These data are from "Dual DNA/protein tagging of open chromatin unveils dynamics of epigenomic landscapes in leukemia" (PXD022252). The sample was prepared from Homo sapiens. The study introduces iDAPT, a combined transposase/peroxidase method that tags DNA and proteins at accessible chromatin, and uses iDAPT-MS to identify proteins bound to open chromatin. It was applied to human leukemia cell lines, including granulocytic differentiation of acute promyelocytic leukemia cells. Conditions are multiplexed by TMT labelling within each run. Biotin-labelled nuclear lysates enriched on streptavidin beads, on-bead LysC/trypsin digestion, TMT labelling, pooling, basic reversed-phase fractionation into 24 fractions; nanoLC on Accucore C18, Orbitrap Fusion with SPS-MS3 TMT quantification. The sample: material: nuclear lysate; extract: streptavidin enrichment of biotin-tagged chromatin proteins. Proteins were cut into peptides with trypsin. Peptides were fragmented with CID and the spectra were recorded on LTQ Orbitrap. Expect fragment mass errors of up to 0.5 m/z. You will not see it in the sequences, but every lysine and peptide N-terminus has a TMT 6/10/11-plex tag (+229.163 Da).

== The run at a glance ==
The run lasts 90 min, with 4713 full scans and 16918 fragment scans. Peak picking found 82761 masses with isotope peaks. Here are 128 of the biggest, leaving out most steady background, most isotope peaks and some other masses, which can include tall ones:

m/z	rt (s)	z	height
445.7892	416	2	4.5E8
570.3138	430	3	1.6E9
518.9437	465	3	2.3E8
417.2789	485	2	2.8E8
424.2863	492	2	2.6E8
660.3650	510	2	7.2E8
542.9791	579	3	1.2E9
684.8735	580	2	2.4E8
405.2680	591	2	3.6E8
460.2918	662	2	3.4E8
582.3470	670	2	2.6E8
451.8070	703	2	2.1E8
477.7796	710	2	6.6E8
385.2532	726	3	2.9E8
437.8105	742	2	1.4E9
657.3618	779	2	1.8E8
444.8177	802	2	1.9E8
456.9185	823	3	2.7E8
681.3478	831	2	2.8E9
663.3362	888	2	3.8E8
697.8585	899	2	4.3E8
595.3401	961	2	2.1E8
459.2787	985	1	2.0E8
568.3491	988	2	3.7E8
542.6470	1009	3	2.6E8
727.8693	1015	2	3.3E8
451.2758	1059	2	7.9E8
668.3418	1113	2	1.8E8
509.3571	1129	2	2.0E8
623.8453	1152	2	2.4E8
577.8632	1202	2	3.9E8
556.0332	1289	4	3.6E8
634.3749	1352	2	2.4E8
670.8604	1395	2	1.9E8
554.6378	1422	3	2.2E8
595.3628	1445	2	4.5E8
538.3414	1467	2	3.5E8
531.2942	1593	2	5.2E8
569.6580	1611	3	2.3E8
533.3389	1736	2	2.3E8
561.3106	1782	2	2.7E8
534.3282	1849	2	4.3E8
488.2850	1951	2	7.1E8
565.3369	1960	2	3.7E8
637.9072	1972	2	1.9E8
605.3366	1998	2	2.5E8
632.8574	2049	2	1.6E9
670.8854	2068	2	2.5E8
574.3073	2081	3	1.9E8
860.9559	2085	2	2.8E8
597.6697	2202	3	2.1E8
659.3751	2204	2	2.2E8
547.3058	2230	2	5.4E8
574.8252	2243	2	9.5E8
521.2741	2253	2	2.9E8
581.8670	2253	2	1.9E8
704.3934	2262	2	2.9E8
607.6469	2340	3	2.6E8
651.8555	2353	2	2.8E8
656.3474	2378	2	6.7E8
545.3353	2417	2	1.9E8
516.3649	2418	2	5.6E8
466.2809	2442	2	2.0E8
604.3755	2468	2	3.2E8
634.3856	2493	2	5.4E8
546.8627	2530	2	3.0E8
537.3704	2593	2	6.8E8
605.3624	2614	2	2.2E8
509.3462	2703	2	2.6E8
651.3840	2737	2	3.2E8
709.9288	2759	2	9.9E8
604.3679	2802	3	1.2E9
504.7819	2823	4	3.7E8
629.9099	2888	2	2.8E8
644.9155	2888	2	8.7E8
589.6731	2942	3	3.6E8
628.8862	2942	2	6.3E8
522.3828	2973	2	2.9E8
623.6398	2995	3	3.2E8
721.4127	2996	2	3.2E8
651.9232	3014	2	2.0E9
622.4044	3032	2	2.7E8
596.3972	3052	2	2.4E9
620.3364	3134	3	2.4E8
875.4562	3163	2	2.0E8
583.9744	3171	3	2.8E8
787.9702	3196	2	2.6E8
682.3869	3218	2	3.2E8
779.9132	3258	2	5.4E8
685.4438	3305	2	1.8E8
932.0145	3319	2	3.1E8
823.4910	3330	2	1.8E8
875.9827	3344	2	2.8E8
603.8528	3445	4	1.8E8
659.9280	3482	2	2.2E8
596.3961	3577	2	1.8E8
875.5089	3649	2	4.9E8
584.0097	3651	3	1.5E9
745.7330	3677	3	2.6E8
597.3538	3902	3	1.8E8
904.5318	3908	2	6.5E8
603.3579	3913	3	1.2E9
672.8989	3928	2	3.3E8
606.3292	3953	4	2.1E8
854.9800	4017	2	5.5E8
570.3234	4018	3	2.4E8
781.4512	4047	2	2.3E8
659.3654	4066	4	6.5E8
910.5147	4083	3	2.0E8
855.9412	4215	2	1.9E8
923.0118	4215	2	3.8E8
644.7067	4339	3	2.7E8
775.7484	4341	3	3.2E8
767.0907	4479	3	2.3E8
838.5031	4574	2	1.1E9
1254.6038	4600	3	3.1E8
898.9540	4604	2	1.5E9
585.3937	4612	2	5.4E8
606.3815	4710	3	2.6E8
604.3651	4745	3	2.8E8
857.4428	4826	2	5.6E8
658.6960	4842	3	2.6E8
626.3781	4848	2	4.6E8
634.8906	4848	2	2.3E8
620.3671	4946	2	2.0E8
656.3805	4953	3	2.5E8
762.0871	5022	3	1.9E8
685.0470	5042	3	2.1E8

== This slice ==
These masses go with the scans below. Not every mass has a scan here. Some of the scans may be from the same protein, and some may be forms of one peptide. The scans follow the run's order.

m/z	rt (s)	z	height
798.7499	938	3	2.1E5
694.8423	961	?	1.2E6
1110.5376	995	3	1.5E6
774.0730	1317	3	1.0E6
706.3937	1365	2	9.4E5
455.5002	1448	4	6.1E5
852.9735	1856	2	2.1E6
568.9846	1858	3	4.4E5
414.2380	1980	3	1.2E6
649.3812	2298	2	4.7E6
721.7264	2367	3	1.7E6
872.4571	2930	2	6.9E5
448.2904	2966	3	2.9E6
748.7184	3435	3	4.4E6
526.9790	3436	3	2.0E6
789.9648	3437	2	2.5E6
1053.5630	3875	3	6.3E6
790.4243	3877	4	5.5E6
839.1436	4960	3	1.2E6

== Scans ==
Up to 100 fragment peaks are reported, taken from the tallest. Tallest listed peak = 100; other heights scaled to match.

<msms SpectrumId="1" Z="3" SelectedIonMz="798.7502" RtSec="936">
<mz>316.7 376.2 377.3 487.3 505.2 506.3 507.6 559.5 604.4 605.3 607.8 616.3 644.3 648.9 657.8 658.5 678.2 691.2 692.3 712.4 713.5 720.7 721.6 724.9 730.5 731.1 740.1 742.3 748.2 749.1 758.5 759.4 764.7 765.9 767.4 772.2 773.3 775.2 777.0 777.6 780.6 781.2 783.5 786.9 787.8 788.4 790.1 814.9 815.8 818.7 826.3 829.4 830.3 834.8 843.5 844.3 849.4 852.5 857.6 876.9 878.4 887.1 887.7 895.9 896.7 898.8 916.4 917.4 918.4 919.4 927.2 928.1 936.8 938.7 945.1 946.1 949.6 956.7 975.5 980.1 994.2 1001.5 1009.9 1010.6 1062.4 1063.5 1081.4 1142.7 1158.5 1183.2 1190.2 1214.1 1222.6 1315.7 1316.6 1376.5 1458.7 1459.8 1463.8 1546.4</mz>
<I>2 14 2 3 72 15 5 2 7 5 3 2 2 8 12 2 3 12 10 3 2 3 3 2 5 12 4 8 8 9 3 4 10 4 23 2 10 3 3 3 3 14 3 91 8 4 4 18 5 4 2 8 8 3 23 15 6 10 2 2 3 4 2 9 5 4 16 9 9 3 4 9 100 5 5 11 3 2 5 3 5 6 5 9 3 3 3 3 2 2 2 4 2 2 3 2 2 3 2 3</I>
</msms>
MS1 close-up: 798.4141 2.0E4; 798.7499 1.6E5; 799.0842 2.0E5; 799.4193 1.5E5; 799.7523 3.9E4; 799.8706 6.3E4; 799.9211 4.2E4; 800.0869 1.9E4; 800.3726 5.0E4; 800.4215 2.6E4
Best hit: PTQSVSSPEATSGSTGSVEK
Confidence in the match: 0.99
Source protein: Histone-lysine N-methyltransferase NSD3 (NSD3, Q9BZ95)
Peak identities: [(376.2, "y1"), (377.3, "y1 isotope"), (487.3, "y2-H2O"), (505.2, "y2"), (506.3, "y2 isotope"), (604.4, "y3"), (657.8, "b11++"), (691.2, "y12++ or y4"), (742.3, "b5"), (773.3, "b14++"), (783.5, "y14++"), (814.9, "b15-H2O++"), (829.4, "b6"), (843.5, "b16-H2O++"), (849.4, "y6"), (852.5, "b16++"), (895.9, "b17++"), (916.4, "b7"), (917.4, "b7 isotope"), (936.8, "b18-H2O++"), (1009.9, "b19++"), (1142.7, "b9"), (1458.7, "b13")]

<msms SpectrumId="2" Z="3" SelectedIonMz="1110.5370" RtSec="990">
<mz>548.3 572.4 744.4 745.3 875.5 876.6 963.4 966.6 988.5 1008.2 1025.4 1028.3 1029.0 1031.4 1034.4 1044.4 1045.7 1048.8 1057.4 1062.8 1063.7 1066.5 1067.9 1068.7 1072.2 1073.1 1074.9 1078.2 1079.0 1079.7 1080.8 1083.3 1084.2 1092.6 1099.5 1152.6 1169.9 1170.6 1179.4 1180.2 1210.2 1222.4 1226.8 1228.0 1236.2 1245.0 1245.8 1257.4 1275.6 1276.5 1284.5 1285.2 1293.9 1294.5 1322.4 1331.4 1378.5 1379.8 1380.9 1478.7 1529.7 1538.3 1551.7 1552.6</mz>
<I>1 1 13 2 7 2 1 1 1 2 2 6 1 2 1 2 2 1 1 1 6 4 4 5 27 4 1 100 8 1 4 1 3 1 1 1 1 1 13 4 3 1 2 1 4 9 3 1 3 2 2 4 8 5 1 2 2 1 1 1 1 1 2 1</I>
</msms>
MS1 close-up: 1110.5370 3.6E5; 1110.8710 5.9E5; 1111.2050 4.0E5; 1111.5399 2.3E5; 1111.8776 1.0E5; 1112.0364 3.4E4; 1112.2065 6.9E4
Best hit: RGEGDAPFSEPGTTSTQRPSS(+79.97)PETATK
Confidence in the match: 0.65
Not ruled out: RGEGDAPFSEPGTTSTQRPS(+79.97)SPETATK (0.05); anything else (0.30)
The fragments leave the site open.
Source protein: Serine/arginine repetitive matrix protein 2 (SRRM2, Q9UQ35), if the peptide is right
Peak identities (best match): [(744.4, "b5"), (745.3, "b5 isotope"), (875.5, "y6"), (876.6, "y6 isotope"), (1028.3, "y17++"), (1078.2, "precursor-H3PO4+++"), (1179.4, "b21-H3PO4++"), (1245.0, "y22-H3PO4++"), (1275.6, "b10"), (1276.5, "b10 isotope"), (1293.9, "y22++")]

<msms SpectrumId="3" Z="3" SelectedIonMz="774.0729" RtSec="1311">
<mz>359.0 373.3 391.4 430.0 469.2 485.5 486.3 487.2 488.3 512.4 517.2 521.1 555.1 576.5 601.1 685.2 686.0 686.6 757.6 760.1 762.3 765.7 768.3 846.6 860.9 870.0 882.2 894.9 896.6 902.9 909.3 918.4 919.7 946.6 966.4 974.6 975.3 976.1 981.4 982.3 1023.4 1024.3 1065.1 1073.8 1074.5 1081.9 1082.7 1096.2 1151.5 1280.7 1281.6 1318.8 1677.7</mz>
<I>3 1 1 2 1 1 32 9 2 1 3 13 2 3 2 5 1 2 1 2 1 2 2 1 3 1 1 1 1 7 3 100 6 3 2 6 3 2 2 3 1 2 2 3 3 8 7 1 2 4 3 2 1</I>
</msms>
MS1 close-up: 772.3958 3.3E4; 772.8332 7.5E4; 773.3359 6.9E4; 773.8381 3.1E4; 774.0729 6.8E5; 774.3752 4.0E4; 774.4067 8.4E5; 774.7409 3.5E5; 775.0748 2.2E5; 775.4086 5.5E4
Best hit: EASPAPLAQGEPGREDLPTR
Confidence in the match: 0.99
Source protein: PHD and RING finger domain-containing protein 1 (PHRF1, Q9P1Y6)
Peak identities: [(359.0, "b1"), (486.3, "y4"), (487.2, "y4 isotope"), (517.2, "b3"), (521.1, "y9++"), (685.2, "b5"), (860.9, "b15++"), (902.9, "y17++"), (918.4, "b16++"), (974.6, "b17++"), (981.4, "y19++"), (1073.8, "b19++"), (1280.7, "b11"), (1281.6, "b11 isotope")]

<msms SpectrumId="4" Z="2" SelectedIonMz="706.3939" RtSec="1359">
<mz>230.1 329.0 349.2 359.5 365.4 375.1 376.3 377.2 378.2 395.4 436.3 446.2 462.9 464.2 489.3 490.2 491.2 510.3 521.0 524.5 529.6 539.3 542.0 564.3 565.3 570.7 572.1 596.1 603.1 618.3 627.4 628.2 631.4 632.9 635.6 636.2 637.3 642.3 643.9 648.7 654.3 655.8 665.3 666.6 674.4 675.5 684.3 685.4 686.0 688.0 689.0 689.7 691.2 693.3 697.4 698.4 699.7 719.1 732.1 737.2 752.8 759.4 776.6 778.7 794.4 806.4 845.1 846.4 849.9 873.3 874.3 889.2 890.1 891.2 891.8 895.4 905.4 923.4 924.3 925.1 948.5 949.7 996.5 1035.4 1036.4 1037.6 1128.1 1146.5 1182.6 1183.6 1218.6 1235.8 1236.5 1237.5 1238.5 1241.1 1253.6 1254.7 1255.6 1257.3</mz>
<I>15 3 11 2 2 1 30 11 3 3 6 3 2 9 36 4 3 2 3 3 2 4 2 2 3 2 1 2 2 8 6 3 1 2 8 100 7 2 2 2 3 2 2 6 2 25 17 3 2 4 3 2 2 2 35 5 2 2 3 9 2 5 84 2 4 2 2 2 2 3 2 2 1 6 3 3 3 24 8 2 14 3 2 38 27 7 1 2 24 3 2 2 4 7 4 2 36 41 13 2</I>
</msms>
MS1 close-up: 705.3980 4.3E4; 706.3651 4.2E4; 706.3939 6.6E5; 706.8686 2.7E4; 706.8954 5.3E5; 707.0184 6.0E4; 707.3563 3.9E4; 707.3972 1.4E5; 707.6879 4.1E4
Best hit: FSGDTGEIK
Confidence in the match: 0.99
Source protein: RuvB-like 2 (RUVBL2, Q9Y230)
Peak identities: [(349.2, "a1"), (376.3, "y1"), (377.2, "b1"), (378.2, "b1 isotope"), (436.3, "a2"), (446.2, "b2-H2O"), (464.2, "b2"), (489.3, "y2"), (490.2, "y2 isotope"), (618.3, "y3"), (636.2, "b4"), (637.3, "b4 isotope"), (675.5, "y4"), (697.4, "precursor-H2O++"), (737.2, "b5"), (759.4, "y5-NH3"), (776.6, "y5"), (794.4, "b6"), (895.4, "a7"), (905.4, "b7-H2O"), (923.4, "b7"), (924.3, "b7 isotope"), (948.5, "y7"), (949.7, "y7 isotope"), (1035.4, "y8")]

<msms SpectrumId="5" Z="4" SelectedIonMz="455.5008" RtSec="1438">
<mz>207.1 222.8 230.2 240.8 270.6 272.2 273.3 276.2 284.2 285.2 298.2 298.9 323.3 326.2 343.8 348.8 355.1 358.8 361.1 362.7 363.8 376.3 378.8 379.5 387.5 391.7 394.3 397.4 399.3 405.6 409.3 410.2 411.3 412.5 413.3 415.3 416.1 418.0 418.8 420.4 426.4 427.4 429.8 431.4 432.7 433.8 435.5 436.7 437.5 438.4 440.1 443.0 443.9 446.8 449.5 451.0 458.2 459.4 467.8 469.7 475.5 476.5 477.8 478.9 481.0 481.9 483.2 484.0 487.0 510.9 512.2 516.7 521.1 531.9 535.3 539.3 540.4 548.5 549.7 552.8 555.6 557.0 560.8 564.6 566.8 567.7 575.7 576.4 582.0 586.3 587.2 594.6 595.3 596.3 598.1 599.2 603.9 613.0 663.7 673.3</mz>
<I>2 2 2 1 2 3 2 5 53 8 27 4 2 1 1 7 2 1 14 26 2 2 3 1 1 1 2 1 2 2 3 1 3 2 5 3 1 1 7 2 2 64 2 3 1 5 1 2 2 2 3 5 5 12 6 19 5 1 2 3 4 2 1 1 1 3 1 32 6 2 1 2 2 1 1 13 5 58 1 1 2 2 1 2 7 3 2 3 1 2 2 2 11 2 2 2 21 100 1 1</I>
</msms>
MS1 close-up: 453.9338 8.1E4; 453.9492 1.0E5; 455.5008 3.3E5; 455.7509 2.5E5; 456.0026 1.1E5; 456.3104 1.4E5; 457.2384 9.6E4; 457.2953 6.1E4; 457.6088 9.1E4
Best hit: MPHEELPSLQRPR
Confidence in the match: 0.99
Source protein: Ras GTPase-activating-like protein IQGAP2 (IQGAP2, Q13576)
Peak identities: [(272.2, "y2"), (298.2, "b3++"), (361.1, "b1"), (362.7, "b4++"), (427.4, "y7++ or b5++"), (451.0, "precursor-H2O++++"), (458.2, "b2"), (484.0, "y8++ or b6++"), (539.3, "y4-NH3 or y9-H2O++"), (548.5, "y9++"), (595.3, "b3"), (596.3, "b3 isotope"), (603.9, "y10-H2O++"), (613.0, "y10++")]

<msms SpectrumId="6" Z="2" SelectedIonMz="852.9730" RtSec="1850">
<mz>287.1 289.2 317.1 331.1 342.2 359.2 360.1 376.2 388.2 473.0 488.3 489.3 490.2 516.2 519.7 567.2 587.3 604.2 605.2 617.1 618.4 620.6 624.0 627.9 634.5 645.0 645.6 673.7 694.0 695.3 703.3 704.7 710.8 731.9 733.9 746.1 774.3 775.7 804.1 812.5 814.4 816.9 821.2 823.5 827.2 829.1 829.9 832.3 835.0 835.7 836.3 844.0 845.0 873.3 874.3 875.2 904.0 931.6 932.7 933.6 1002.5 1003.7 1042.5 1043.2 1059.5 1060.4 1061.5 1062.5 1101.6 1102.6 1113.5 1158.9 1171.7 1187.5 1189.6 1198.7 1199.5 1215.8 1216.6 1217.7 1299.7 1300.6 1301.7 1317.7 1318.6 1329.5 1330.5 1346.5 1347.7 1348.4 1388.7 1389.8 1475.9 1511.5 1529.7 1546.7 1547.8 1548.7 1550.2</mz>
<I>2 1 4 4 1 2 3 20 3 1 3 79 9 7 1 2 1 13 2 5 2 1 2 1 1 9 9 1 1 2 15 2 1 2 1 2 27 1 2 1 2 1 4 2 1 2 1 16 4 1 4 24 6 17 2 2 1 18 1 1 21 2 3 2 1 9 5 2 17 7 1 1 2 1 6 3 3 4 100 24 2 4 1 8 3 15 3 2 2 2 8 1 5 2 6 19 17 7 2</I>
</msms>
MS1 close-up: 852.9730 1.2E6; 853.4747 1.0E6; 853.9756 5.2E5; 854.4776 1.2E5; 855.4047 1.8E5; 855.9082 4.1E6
Best hit: SAQEEVEVDIK
Confidence in the match: 0.99
Source protein: Mitotic deacetylase-associated SANT domain protein (MIDEAS, Q6PJG2)
Peak identities: [(317.1, "b1"), (360.1, "a2"), (376.2, "y1"), (388.2, "b2"), (488.3, "a3"), (489.3, "y2"), (490.2, "y2 isotope"), (516.2, "b3"), (604.2, "y3"), (605.2, "y3 isotope"), (645.0, "b4"), (703.3, "y4"), (774.3, "b5"), (814.4, "y5-H2O"), (832.3, "y5"), (844.0, "precursor-H2O++"), (873.3, "b6"), (874.3, "b6 isotope"), (931.6, "y6"), (932.7, "y6 isotope"), (1002.5, "b7"), (1042.5, "y7-H2O"), (1060.4, "y7"), (1061.5, "y7 isotope"), (1101.6, "b8"), (1102.6, "b8 isotope"), (1171.7, "y8-H2O"), (1189.6, "y8"), (1198.7, "b9-H2O"), (1199.5, "b9-NH3"), (1216.6, "b9"), (1217.7, "b9 isotope"), (1300.6, "y9-NH3"), (1301.7, "y9-NH3 isotope"), (1317.7, "y9"), (1318.6, "y9 isotope"), (1329.5, "b10"), (1330.5, "b10 isotope"), (1388.7, "y10"), (1389.8, "y10 isotope")]

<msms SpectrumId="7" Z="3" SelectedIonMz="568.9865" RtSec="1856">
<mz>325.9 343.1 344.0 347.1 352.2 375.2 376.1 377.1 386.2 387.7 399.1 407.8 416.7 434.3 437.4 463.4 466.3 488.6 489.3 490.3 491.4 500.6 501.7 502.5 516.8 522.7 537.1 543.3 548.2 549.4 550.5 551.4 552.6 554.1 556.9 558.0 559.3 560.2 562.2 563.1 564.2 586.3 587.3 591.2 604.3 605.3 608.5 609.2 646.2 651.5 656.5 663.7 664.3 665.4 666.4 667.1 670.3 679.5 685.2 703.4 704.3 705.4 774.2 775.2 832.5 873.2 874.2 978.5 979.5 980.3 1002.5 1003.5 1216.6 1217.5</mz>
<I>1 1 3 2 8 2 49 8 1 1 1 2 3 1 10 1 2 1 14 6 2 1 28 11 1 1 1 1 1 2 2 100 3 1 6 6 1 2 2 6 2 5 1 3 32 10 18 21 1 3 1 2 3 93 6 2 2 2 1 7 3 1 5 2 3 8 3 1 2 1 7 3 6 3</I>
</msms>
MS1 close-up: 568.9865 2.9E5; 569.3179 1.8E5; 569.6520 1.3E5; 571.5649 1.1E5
The same neutral mass as scan 6, at another charge and at about the same time. Shared peaks include scan 6's b6, b7, b9, y1, y2, y3, y4 and y5.
Best hit: SAQEEVEVDIK
Confidence in the match: 0.99
Source protein: Mitotic deacetylase-associated SANT domain protein (MIDEAS, Q6PJG2)
Peak identities: [(352.2, "y4++"), (376.1, "y1"), (377.1, "y1 isotope"), (416.7, "y5++"), (437.4, "b6++"), (466.3, "y6++"), (489.3, "y2"), (490.3, "y2 isotope"), (501.7, "b7++"), (551.4, "b8++"), (563.1, "precursor-H2O+++"), (604.3, "y3"), (605.3, "y3 isotope"), (609.2, "b9++"), (665.4, "b10++"), (703.4, "y4"), (704.3, "y4 isotope"), (774.2, "b5"), (775.2, "b5 isotope"), (832.5, "y5"), (873.2, "b6"), (874.2, "b6 isotope"), (1002.5, "b7"), (1003.5, "b7 isotope"), (1216.6, "b9"), (1217.5, "b9 isotope")]

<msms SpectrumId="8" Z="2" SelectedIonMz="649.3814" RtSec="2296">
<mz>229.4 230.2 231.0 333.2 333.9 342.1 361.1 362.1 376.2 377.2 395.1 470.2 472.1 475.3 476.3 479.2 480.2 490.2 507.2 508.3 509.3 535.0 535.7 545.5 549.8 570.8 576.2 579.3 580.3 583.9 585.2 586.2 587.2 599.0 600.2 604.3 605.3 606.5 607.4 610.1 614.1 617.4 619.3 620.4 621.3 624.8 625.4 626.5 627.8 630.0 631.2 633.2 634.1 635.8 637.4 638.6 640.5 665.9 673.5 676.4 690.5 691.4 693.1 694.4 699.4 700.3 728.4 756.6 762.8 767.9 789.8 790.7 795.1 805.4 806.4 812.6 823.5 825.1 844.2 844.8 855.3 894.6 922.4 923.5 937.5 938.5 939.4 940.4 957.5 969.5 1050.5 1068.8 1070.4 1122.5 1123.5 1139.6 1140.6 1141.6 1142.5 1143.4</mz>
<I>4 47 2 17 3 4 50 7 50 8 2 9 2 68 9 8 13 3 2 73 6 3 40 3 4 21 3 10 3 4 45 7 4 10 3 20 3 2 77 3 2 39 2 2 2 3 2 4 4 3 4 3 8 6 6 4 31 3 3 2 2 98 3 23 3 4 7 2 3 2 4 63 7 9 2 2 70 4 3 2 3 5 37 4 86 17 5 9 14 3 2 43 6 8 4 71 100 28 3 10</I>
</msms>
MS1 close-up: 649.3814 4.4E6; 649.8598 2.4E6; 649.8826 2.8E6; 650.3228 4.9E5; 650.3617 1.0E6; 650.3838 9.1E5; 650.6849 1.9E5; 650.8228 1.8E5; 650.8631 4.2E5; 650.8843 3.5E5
Best hit: MFVSEVK
Confidence in the match: 0.99
Source protein: CCR4-NOT transcription complex subunit 6-like (CNOT6L, Q96LI5)
Peak identities: [(333.2, "a1"), (361.1, "b1"), (362.1, "b1 isotope"), (376.2, "y1"), (377.2, "y1 isotope"), (475.3, "y2"), (476.3, "y2 isotope"), (480.2, "a2"), (490.2, "b2-H2O"), (508.3, "b2"), (509.3, "b2 isotope"), (579.3, "a3"), (604.3, "y3"), (605.3, "y3 isotope"), (607.4, "b3"), (640.5, "precursor-H2O++"), (676.4, "b4-H2O"), (691.4, "y4"), (694.4, "b4"), (805.4, "b5-H2O"), (806.4, "b5-H2O isotope"), (823.5, "b5"), (922.4, "b6"), (923.5, "b6 isotope"), (937.5, "y6"), (938.5, "y6 isotope")]

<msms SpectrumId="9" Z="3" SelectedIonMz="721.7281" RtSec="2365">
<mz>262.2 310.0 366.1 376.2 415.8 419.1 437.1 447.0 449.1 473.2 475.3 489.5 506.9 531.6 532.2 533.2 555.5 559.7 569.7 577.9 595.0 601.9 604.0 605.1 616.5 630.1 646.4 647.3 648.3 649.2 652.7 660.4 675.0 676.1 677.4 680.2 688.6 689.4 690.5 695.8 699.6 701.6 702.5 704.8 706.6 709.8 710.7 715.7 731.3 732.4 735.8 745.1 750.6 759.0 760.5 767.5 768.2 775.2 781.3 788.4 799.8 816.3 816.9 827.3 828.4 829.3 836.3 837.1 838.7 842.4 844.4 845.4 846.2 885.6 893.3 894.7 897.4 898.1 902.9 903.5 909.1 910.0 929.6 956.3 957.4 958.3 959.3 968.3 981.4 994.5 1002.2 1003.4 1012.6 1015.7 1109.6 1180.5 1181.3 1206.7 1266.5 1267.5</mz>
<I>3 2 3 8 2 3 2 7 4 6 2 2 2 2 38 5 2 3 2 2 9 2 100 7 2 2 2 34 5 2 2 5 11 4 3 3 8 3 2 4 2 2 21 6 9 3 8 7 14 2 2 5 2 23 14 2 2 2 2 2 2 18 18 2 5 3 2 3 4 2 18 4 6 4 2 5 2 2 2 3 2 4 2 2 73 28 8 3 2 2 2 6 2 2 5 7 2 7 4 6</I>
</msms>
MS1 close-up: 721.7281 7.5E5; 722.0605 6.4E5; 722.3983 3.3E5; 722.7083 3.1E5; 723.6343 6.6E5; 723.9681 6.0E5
Best hit: EENEILPPDHLN(+0.98)GVK
Confidence in the match: 0.98
Source protein: 45 kDa calcium-binding protein (SDF4, Q9BRK5)
Peak identities: [(376.2, "y1"), (475.3, "y2"), (532.2, "y3"), (533.2, "y3 isotope"), (595.0, "y9-H2O++"), (604.0, "y9++"), (647.3, "y4"), (648.3, "y4 isotope"), (660.4, "y10++"), (702.5, "b10++"), (731.3, "b4"), (732.4, "b4 isotope"), (759.0, "b11++"), (760.5, "y5"), (816.9, "b12++"), (844.4, "b5"), (845.4, "b5 isotope"), (897.4, "y6"), (902.9, "y14++"), (957.4, "b6"), (958.3, "b6 isotope"), (1109.6, "y8"), (1206.7, "y9"), (1266.5, "b9")]

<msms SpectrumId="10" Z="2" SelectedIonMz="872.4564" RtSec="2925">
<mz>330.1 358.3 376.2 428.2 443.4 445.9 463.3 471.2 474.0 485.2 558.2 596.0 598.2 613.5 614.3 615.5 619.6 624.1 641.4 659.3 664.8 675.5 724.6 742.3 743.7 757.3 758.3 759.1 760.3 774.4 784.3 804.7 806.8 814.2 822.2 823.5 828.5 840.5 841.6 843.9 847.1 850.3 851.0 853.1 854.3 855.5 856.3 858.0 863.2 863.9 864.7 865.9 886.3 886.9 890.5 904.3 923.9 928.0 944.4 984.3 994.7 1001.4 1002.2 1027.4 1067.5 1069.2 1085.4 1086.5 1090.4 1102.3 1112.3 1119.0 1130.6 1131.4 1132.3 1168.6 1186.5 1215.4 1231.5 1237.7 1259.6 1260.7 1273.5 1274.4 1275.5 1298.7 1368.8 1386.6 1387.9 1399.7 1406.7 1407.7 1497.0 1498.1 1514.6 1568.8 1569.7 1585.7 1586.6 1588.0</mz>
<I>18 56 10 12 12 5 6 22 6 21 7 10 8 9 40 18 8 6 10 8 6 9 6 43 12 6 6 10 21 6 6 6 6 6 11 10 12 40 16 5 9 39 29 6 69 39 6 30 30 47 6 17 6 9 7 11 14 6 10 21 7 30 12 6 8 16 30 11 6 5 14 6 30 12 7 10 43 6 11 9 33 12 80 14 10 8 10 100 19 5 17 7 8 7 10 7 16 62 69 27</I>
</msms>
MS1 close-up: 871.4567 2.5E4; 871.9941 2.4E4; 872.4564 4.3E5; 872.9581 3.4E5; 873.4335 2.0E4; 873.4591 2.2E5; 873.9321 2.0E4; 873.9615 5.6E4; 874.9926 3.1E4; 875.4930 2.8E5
Best hit: QLSTTIQEEFYR
Confidence in the match: 0.99
Source protein: DNA replication licensing factor MCM6 (MCM6, Q14566)
Peak identities: [(330.1, "a1"), (358.3, "b1"), (443.4, "a2"), (471.2, "b2"), (485.2, "y3"), (558.2, "b3"), (614.3, "y4"), (659.3, "b4"), (742.3, "b5-H2O"), (760.3, "b5"), (854.3, "y6-NH3"), (855.5, "y6-NH3 isotope"), (863.2, "precursor-H2O++"), (984.3, "y7"), (1001.4, "b7"), (1067.5, "y8-H2O"), (1085.4, "y8"), (1086.5, "y8 isotope"), (1130.6, "b8"), (1186.5, "y9"), (1259.6, "b9"), (1260.7, "b9 isotope"), (1273.5, "y10"), (1274.4, "y10 isotope"), (1386.6, "y11"), (1406.7, "b10"), (1407.7, "b10 isotope"), (1569.7, "b11")]

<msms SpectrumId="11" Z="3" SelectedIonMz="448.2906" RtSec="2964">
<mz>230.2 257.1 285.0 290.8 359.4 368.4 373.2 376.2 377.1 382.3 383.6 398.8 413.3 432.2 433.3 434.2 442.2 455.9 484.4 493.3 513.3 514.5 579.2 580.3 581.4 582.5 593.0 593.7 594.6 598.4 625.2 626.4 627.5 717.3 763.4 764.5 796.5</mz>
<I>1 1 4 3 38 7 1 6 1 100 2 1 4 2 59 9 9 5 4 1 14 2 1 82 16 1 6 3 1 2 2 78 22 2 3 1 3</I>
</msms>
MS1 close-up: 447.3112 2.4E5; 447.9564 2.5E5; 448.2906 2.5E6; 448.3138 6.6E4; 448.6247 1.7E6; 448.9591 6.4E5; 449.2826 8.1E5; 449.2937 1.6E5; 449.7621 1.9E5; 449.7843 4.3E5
Best hit: VLAIHFGK
Confidence in the match: 0.99
Source protein: Hemoglobin subunit gamma-2 (HBG2, P69892) (or a close relative)
Peak identities: [(290.8, "y3++"), (359.4, "y4++"), (376.2, "y1"), (377.1, "y1 isotope"), (382.3, "b5++"), (433.3, "y2"), (434.2, "y2 isotope"), (442.2, "b2"), (455.9, "b6++"), (484.4, "b7++"), (513.3, "b3"), (514.5, "b3 isotope"), (580.3, "y3"), (581.4, "y3 isotope"), (626.4, "b4"), (627.5, "b4 isotope"), (763.4, "b5"), (764.5, "b5 isotope")]

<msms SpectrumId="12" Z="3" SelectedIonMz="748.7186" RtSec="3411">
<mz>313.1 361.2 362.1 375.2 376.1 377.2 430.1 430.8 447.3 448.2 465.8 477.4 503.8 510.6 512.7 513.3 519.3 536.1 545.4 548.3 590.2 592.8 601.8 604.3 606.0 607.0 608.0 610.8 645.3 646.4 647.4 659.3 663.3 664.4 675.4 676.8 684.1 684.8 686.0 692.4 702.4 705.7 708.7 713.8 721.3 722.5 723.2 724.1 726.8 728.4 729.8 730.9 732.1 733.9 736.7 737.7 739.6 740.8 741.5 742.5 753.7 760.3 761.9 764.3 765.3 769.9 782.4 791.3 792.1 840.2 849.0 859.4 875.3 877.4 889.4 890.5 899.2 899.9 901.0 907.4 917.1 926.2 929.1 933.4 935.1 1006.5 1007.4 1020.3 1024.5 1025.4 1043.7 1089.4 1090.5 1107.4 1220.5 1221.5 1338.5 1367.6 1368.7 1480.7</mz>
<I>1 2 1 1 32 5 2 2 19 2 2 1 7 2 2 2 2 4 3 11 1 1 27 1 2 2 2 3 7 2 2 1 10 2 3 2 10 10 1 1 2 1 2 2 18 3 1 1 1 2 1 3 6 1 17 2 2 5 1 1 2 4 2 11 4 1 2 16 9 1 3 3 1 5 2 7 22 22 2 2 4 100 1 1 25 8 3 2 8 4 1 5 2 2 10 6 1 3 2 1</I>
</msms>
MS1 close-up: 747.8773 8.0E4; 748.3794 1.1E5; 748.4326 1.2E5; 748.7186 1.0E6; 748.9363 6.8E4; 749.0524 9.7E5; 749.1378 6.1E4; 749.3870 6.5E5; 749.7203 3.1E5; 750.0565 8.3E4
Best hit: MSASDPN(+0.98)SSIFLTDTAK
Confidence in the match: 0.90
Source protein: Tryptophan--tRNA ligase, cytoplasmic (WARS1, P23381)
Peak identities: [(361.2, "b1"), (376.1, "y1"), (377.2, "y1 isotope"), (447.3, "y2"), (510.6, "b8++"), (512.7, "y7++"), (548.3, "y3"), (601.8, "b10-H2O++"), (610.8, "b10++"), (645.3, "y4-H2O"), (663.3, "y4"), (664.4, "y4 isotope"), (675.4, "b11-H2O++"), (684.1, "b11++"), (721.3, "b5"), (722.5, "b5 isotope"), (740.8, "b12++"), (764.3, "y5"), (765.3, "y5 isotope"), (782.4, "b13-H2O++"), (791.3, "b13++"), (849.0, "b14++"), (859.4, "y6-H2O"), (877.4, "y6"), (899.2, "b15++ or y15++"), (926.2, "b16-H2O++"), (935.1, "b16++"), (1006.5, "y7-H2O"), (1007.4, "y7-H2O isotope"), (1024.5, "y7"), (1025.4, "y7 isotope"), (1089.4, "b9-H2O"), (1090.5, "b9-H2O isotope"), (1107.4, "b9"), (1220.5, "b10"), (1221.5, "b10 isotope"), (1367.6, "b11"), (1368.7, "b11 isotope"), (1480.7, "b12")]

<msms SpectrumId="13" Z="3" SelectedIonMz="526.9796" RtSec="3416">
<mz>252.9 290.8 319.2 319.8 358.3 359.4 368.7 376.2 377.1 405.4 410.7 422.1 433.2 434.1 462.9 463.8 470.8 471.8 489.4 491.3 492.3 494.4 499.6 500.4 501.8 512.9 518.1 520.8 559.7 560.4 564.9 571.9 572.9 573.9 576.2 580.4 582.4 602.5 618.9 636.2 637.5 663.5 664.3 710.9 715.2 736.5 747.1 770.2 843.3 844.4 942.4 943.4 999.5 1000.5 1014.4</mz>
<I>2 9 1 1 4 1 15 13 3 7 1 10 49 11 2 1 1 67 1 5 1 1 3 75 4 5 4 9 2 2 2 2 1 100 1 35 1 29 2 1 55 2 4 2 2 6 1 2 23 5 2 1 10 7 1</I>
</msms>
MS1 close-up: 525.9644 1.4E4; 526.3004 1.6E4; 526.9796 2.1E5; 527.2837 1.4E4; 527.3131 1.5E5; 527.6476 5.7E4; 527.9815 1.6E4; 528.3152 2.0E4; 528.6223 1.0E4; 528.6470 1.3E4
Best hit: GLSDLQVGFGK
Confidence in the match: 0.99
Source protein: Histone-lysine N-methyltransferase NSD3 (NSD3, Q9BZ95)
Peak identities: [(290.8, "y3++"), (368.7, "y5++"), (376.2, "y1"), (377.1, "y1 isotope"), (422.1, "b6++"), (433.2, "y2 or y6++"), (471.8, "b7++"), (491.3, "b8-H2O++"), (500.4, "b8++"), (564.9, "b9-H2O++"), (573.9, "b9++"), (580.4, "y3"), (602.5, "b10++ or b4"), (637.5, "y4"), (736.5, "y5"), (843.3, "b6"), (844.4, "b6 isotope"), (999.5, "b8"), (1000.5, "b8 isotope")]

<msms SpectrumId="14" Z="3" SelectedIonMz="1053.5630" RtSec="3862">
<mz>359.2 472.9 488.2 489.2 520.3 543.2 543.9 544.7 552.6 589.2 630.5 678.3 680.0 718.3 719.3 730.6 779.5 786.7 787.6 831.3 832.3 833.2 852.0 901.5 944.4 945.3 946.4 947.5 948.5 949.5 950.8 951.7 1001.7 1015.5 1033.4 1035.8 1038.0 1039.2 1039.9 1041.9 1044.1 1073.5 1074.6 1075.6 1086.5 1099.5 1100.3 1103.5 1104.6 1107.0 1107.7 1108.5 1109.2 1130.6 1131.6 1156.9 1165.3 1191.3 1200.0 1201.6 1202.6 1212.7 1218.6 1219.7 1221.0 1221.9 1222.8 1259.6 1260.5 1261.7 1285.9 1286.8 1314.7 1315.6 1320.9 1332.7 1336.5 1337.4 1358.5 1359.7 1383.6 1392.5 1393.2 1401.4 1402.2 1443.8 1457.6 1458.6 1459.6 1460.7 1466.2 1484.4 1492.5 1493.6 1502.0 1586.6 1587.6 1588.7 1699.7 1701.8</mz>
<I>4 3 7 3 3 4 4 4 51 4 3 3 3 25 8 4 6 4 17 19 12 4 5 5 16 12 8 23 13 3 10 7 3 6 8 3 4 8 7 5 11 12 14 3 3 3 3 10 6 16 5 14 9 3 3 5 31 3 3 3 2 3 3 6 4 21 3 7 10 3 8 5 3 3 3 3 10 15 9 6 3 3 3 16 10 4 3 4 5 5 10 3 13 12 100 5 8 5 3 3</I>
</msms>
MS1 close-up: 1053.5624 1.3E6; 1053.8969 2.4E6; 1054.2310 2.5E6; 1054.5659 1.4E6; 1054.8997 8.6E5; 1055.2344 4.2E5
Best hit: EETEIIEGEVVEIQIDRPATGTGSK
Confidence in the match: 0.99
Source protein: RuvB-like 2 (RUVBL2, Q9Y230)
Peak identities: [(488.2, "b2"), (489.2, "b2 isotope"), (520.3, "y3"), (552.6, "y9++"), (589.2, "b3"), (678.3, "y5"), (718.3, "b4"), (719.3, "b4 isotope"), (730.6, "y12++"), (779.5, "y6"), (831.3, "b5"), (832.3, "b5 isotope"), (944.4, "b6"), (945.3, "b6 isotope"), (947.5, "y8"), (948.5, "y8 isotope"), (950.8, "y16++"), (1073.5, "b7"), (1086.5, "y9-NH3"), (1103.5, "y9"), (1104.6, "y9 isotope"), (1107.0, "b17++"), (1108.5, "y19++"), (1130.6, "b8"), (1131.6, "b8 isotope"), (1201.6, "y10-NH3"), (1218.6, "y10"), (1259.6, "b9"), (1260.5, "b21-H2O++"), (1314.7, "y11-NH3"), (1315.6, "y11-NH3 isotope"), (1336.5, "y23++"), (1358.5, "b10"), (1359.7, "b10 isotope"), (1457.6, "b11"), (1586.6, "b12"), (1699.7, "b13")]

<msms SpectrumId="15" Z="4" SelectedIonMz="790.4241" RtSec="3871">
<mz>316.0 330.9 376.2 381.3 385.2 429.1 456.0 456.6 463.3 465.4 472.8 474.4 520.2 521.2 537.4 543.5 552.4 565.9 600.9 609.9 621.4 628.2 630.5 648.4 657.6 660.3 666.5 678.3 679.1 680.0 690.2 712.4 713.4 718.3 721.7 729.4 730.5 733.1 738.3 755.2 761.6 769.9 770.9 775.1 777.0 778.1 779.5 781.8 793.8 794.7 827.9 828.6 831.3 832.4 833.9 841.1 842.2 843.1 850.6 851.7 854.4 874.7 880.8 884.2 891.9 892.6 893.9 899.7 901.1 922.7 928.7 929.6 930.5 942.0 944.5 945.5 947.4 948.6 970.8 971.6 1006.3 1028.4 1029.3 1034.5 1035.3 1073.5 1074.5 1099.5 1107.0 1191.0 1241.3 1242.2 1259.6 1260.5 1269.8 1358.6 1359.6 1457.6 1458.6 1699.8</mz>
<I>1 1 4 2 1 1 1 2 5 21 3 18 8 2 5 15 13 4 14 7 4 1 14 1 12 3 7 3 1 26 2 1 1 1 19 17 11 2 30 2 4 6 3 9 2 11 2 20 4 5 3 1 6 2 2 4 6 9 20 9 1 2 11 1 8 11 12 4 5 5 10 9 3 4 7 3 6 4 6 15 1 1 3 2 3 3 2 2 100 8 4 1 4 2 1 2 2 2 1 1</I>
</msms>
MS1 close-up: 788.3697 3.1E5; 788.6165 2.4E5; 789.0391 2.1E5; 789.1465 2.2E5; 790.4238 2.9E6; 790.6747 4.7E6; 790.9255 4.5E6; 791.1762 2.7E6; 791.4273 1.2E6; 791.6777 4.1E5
The same neutral mass as scan 14, at another charge and at about the same time. Recurring here: that scan's b9, b10, b17++, y3, y5, y6, y8 and y9++.
Best hit: EETEIIEGEVVEIQIDRPATGTGSK
Confidence in the match: 0.99
Source protein: RuvB-like 2 (RUVBL2, Q9Y230)
Peak identities: [(376.2, "y1"), (463.3, "y2"), (474.4, "y8++"), (520.2, "y3"), (521.2, "y3 isotope"), (552.4, "y9++"), (609.9, "y10++"), (621.4, "y4"), (630.5, "b9++"), (660.3, "y5-H2O"), (666.5, "y11++"), (678.3, "y5"), (679.1, "y5 isotope"), (680.0, "b10++"), (721.7, "y12-H2O++"), (729.4, "b11++"), (777.0, "y20+++"), (778.1, "y13-H2O++"), (779.5, "y6"), (793.8, "b12++"), (831.3, "b5"), (850.6, "y7 or b13++"), (901.1, "y15++"), (944.5, "b6"), (945.5, "b6 isotope"), (947.4, "y8"), (948.6, "y8 isotope"), (1073.5, "b7"), (1074.5, "b7 isotope"), (1107.0, "b17++"), (1191.0, "b19++"), (1241.3, "b20++"), (1259.6, "b9"), (1260.5, "b9 isotope"), (1358.6, "b10"), (1359.6, "b10 isotope")]

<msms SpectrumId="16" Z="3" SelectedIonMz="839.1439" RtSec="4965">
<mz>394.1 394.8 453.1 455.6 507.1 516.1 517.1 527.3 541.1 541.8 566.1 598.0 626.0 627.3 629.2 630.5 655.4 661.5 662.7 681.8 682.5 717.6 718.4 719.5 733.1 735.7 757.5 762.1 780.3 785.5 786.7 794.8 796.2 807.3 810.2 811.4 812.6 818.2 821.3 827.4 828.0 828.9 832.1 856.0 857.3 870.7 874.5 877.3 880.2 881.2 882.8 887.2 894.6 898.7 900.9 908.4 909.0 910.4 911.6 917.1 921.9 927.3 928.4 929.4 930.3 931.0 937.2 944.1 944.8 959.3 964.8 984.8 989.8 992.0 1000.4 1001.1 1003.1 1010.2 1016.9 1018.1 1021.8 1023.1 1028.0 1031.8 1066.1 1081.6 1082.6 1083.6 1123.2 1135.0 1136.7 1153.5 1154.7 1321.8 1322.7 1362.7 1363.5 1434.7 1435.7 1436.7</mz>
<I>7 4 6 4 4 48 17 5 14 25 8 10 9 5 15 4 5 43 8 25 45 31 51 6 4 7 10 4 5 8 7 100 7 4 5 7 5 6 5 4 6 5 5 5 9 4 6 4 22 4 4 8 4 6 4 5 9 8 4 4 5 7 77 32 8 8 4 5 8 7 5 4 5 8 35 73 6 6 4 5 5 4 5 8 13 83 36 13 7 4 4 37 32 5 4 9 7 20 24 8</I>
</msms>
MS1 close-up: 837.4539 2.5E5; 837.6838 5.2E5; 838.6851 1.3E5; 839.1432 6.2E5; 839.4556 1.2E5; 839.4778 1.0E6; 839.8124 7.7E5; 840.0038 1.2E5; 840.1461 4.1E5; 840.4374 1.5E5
Best hit: ALLQDSAPQPALPQVQIPFPR
Confidence in the match: 0.99
Source protein: Mitotic deacetylase-associated SANT domain protein (MIDEAS, Q6PJG2)
Peak identities: [(516.1, "y4"), (517.1, "y4 isotope"), (527.3, "b3"), (541.1, "y9++"), (598.0, "y10++"), (626.0, "b10++"), (629.2, "y5"), (655.4, "b4"), (661.5, "b11++"), (681.8, "y12++"), (718.4, "b12++"), (757.5, "y6 or b13-H2O++"), (794.8, "y14++"), (857.3, "b6"), (880.2, "b15++"), (910.4, "b7-H2O"), (911.6, "b7-H2O isotope"), (928.4, "b7"), (929.4, "b7 isotope"), (931.0, "y17++"), (992.0, "b17-H2O++ or b17-NH3++"), (1000.4, "b17++"), (1081.6, "y9"), (1082.6, "y9 isotope"), (1153.5, "b9"), (1154.7, "b9 isotope"), (1321.8, "b11"), (1322.7, "b11 isotope"), (1362.7, "y12"), (1363.5, "y12 isotope"), (1434.7, "b12")]

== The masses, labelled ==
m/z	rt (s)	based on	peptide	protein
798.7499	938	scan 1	PTQSVSSPEATSGSTGSVEK	NSD3
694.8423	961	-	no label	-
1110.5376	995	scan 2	RGEGDAPFSEPGTTSTQRPSS(+79.97)PETATK (uncertain)	SRRM2, if the peptide is right
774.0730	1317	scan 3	EASPAPLAQGEPGREDLPTR	PHRF1
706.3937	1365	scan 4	FSGDTGEIK	RUVBL2
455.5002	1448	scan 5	MPHEELPSLQRPR	IQGAP2
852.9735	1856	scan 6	SAQEEVEVDIK	MIDEAS
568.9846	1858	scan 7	SAQEEVEVDIK	MIDEAS
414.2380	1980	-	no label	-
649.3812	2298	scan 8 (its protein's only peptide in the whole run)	MFVSEVK	CNOT6L (rests on one peptide)
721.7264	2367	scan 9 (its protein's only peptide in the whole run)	EENEILPPDHLN(+0.98)GVK	SDF4 (rests on one peptide)
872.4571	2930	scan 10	QLSTTIQEEFYR	MCM6
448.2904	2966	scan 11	VLAIHFGK	HBG2 (or a close relative)
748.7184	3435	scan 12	MSASDPN(+0.98)SSIFLTDTAK	WARS1
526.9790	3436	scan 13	GLSDLQVGFGK	NSD3
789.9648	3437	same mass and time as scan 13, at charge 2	GLSDLQVGFGK	NSD3
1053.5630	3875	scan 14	EETEIIEGEVVEIQIDRPATGTGSK	RUVBL2
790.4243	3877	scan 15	EETEIIEGEVVEIQIDRPATGTGSK	RUVBL2
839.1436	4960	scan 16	ALLQDSAPQPALPQVQIPFPR	MIDEAS

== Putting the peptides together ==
- Scans 1 and 13: 2 peptides of Histone-lysine N-methyltransferase NSD3 (NSD3, Q9BZ95). These scans cover residues 555-574 and 657-667 of its 1437 residues.
- Scans 4, 14 and 15: 2 peptides of RuvB-like 2 (RUVBL2, Q9Y230). These scans cover residues 133-157 and 261-269 of its 463 residues.
- Scans 6, 7 and 16: 2 peptides of Mitotic deacetylase-associated SANT domain protein (MIDEAS, Q6PJG2). These scans cover residues 324-344 and 898-908 of its 1045 residues.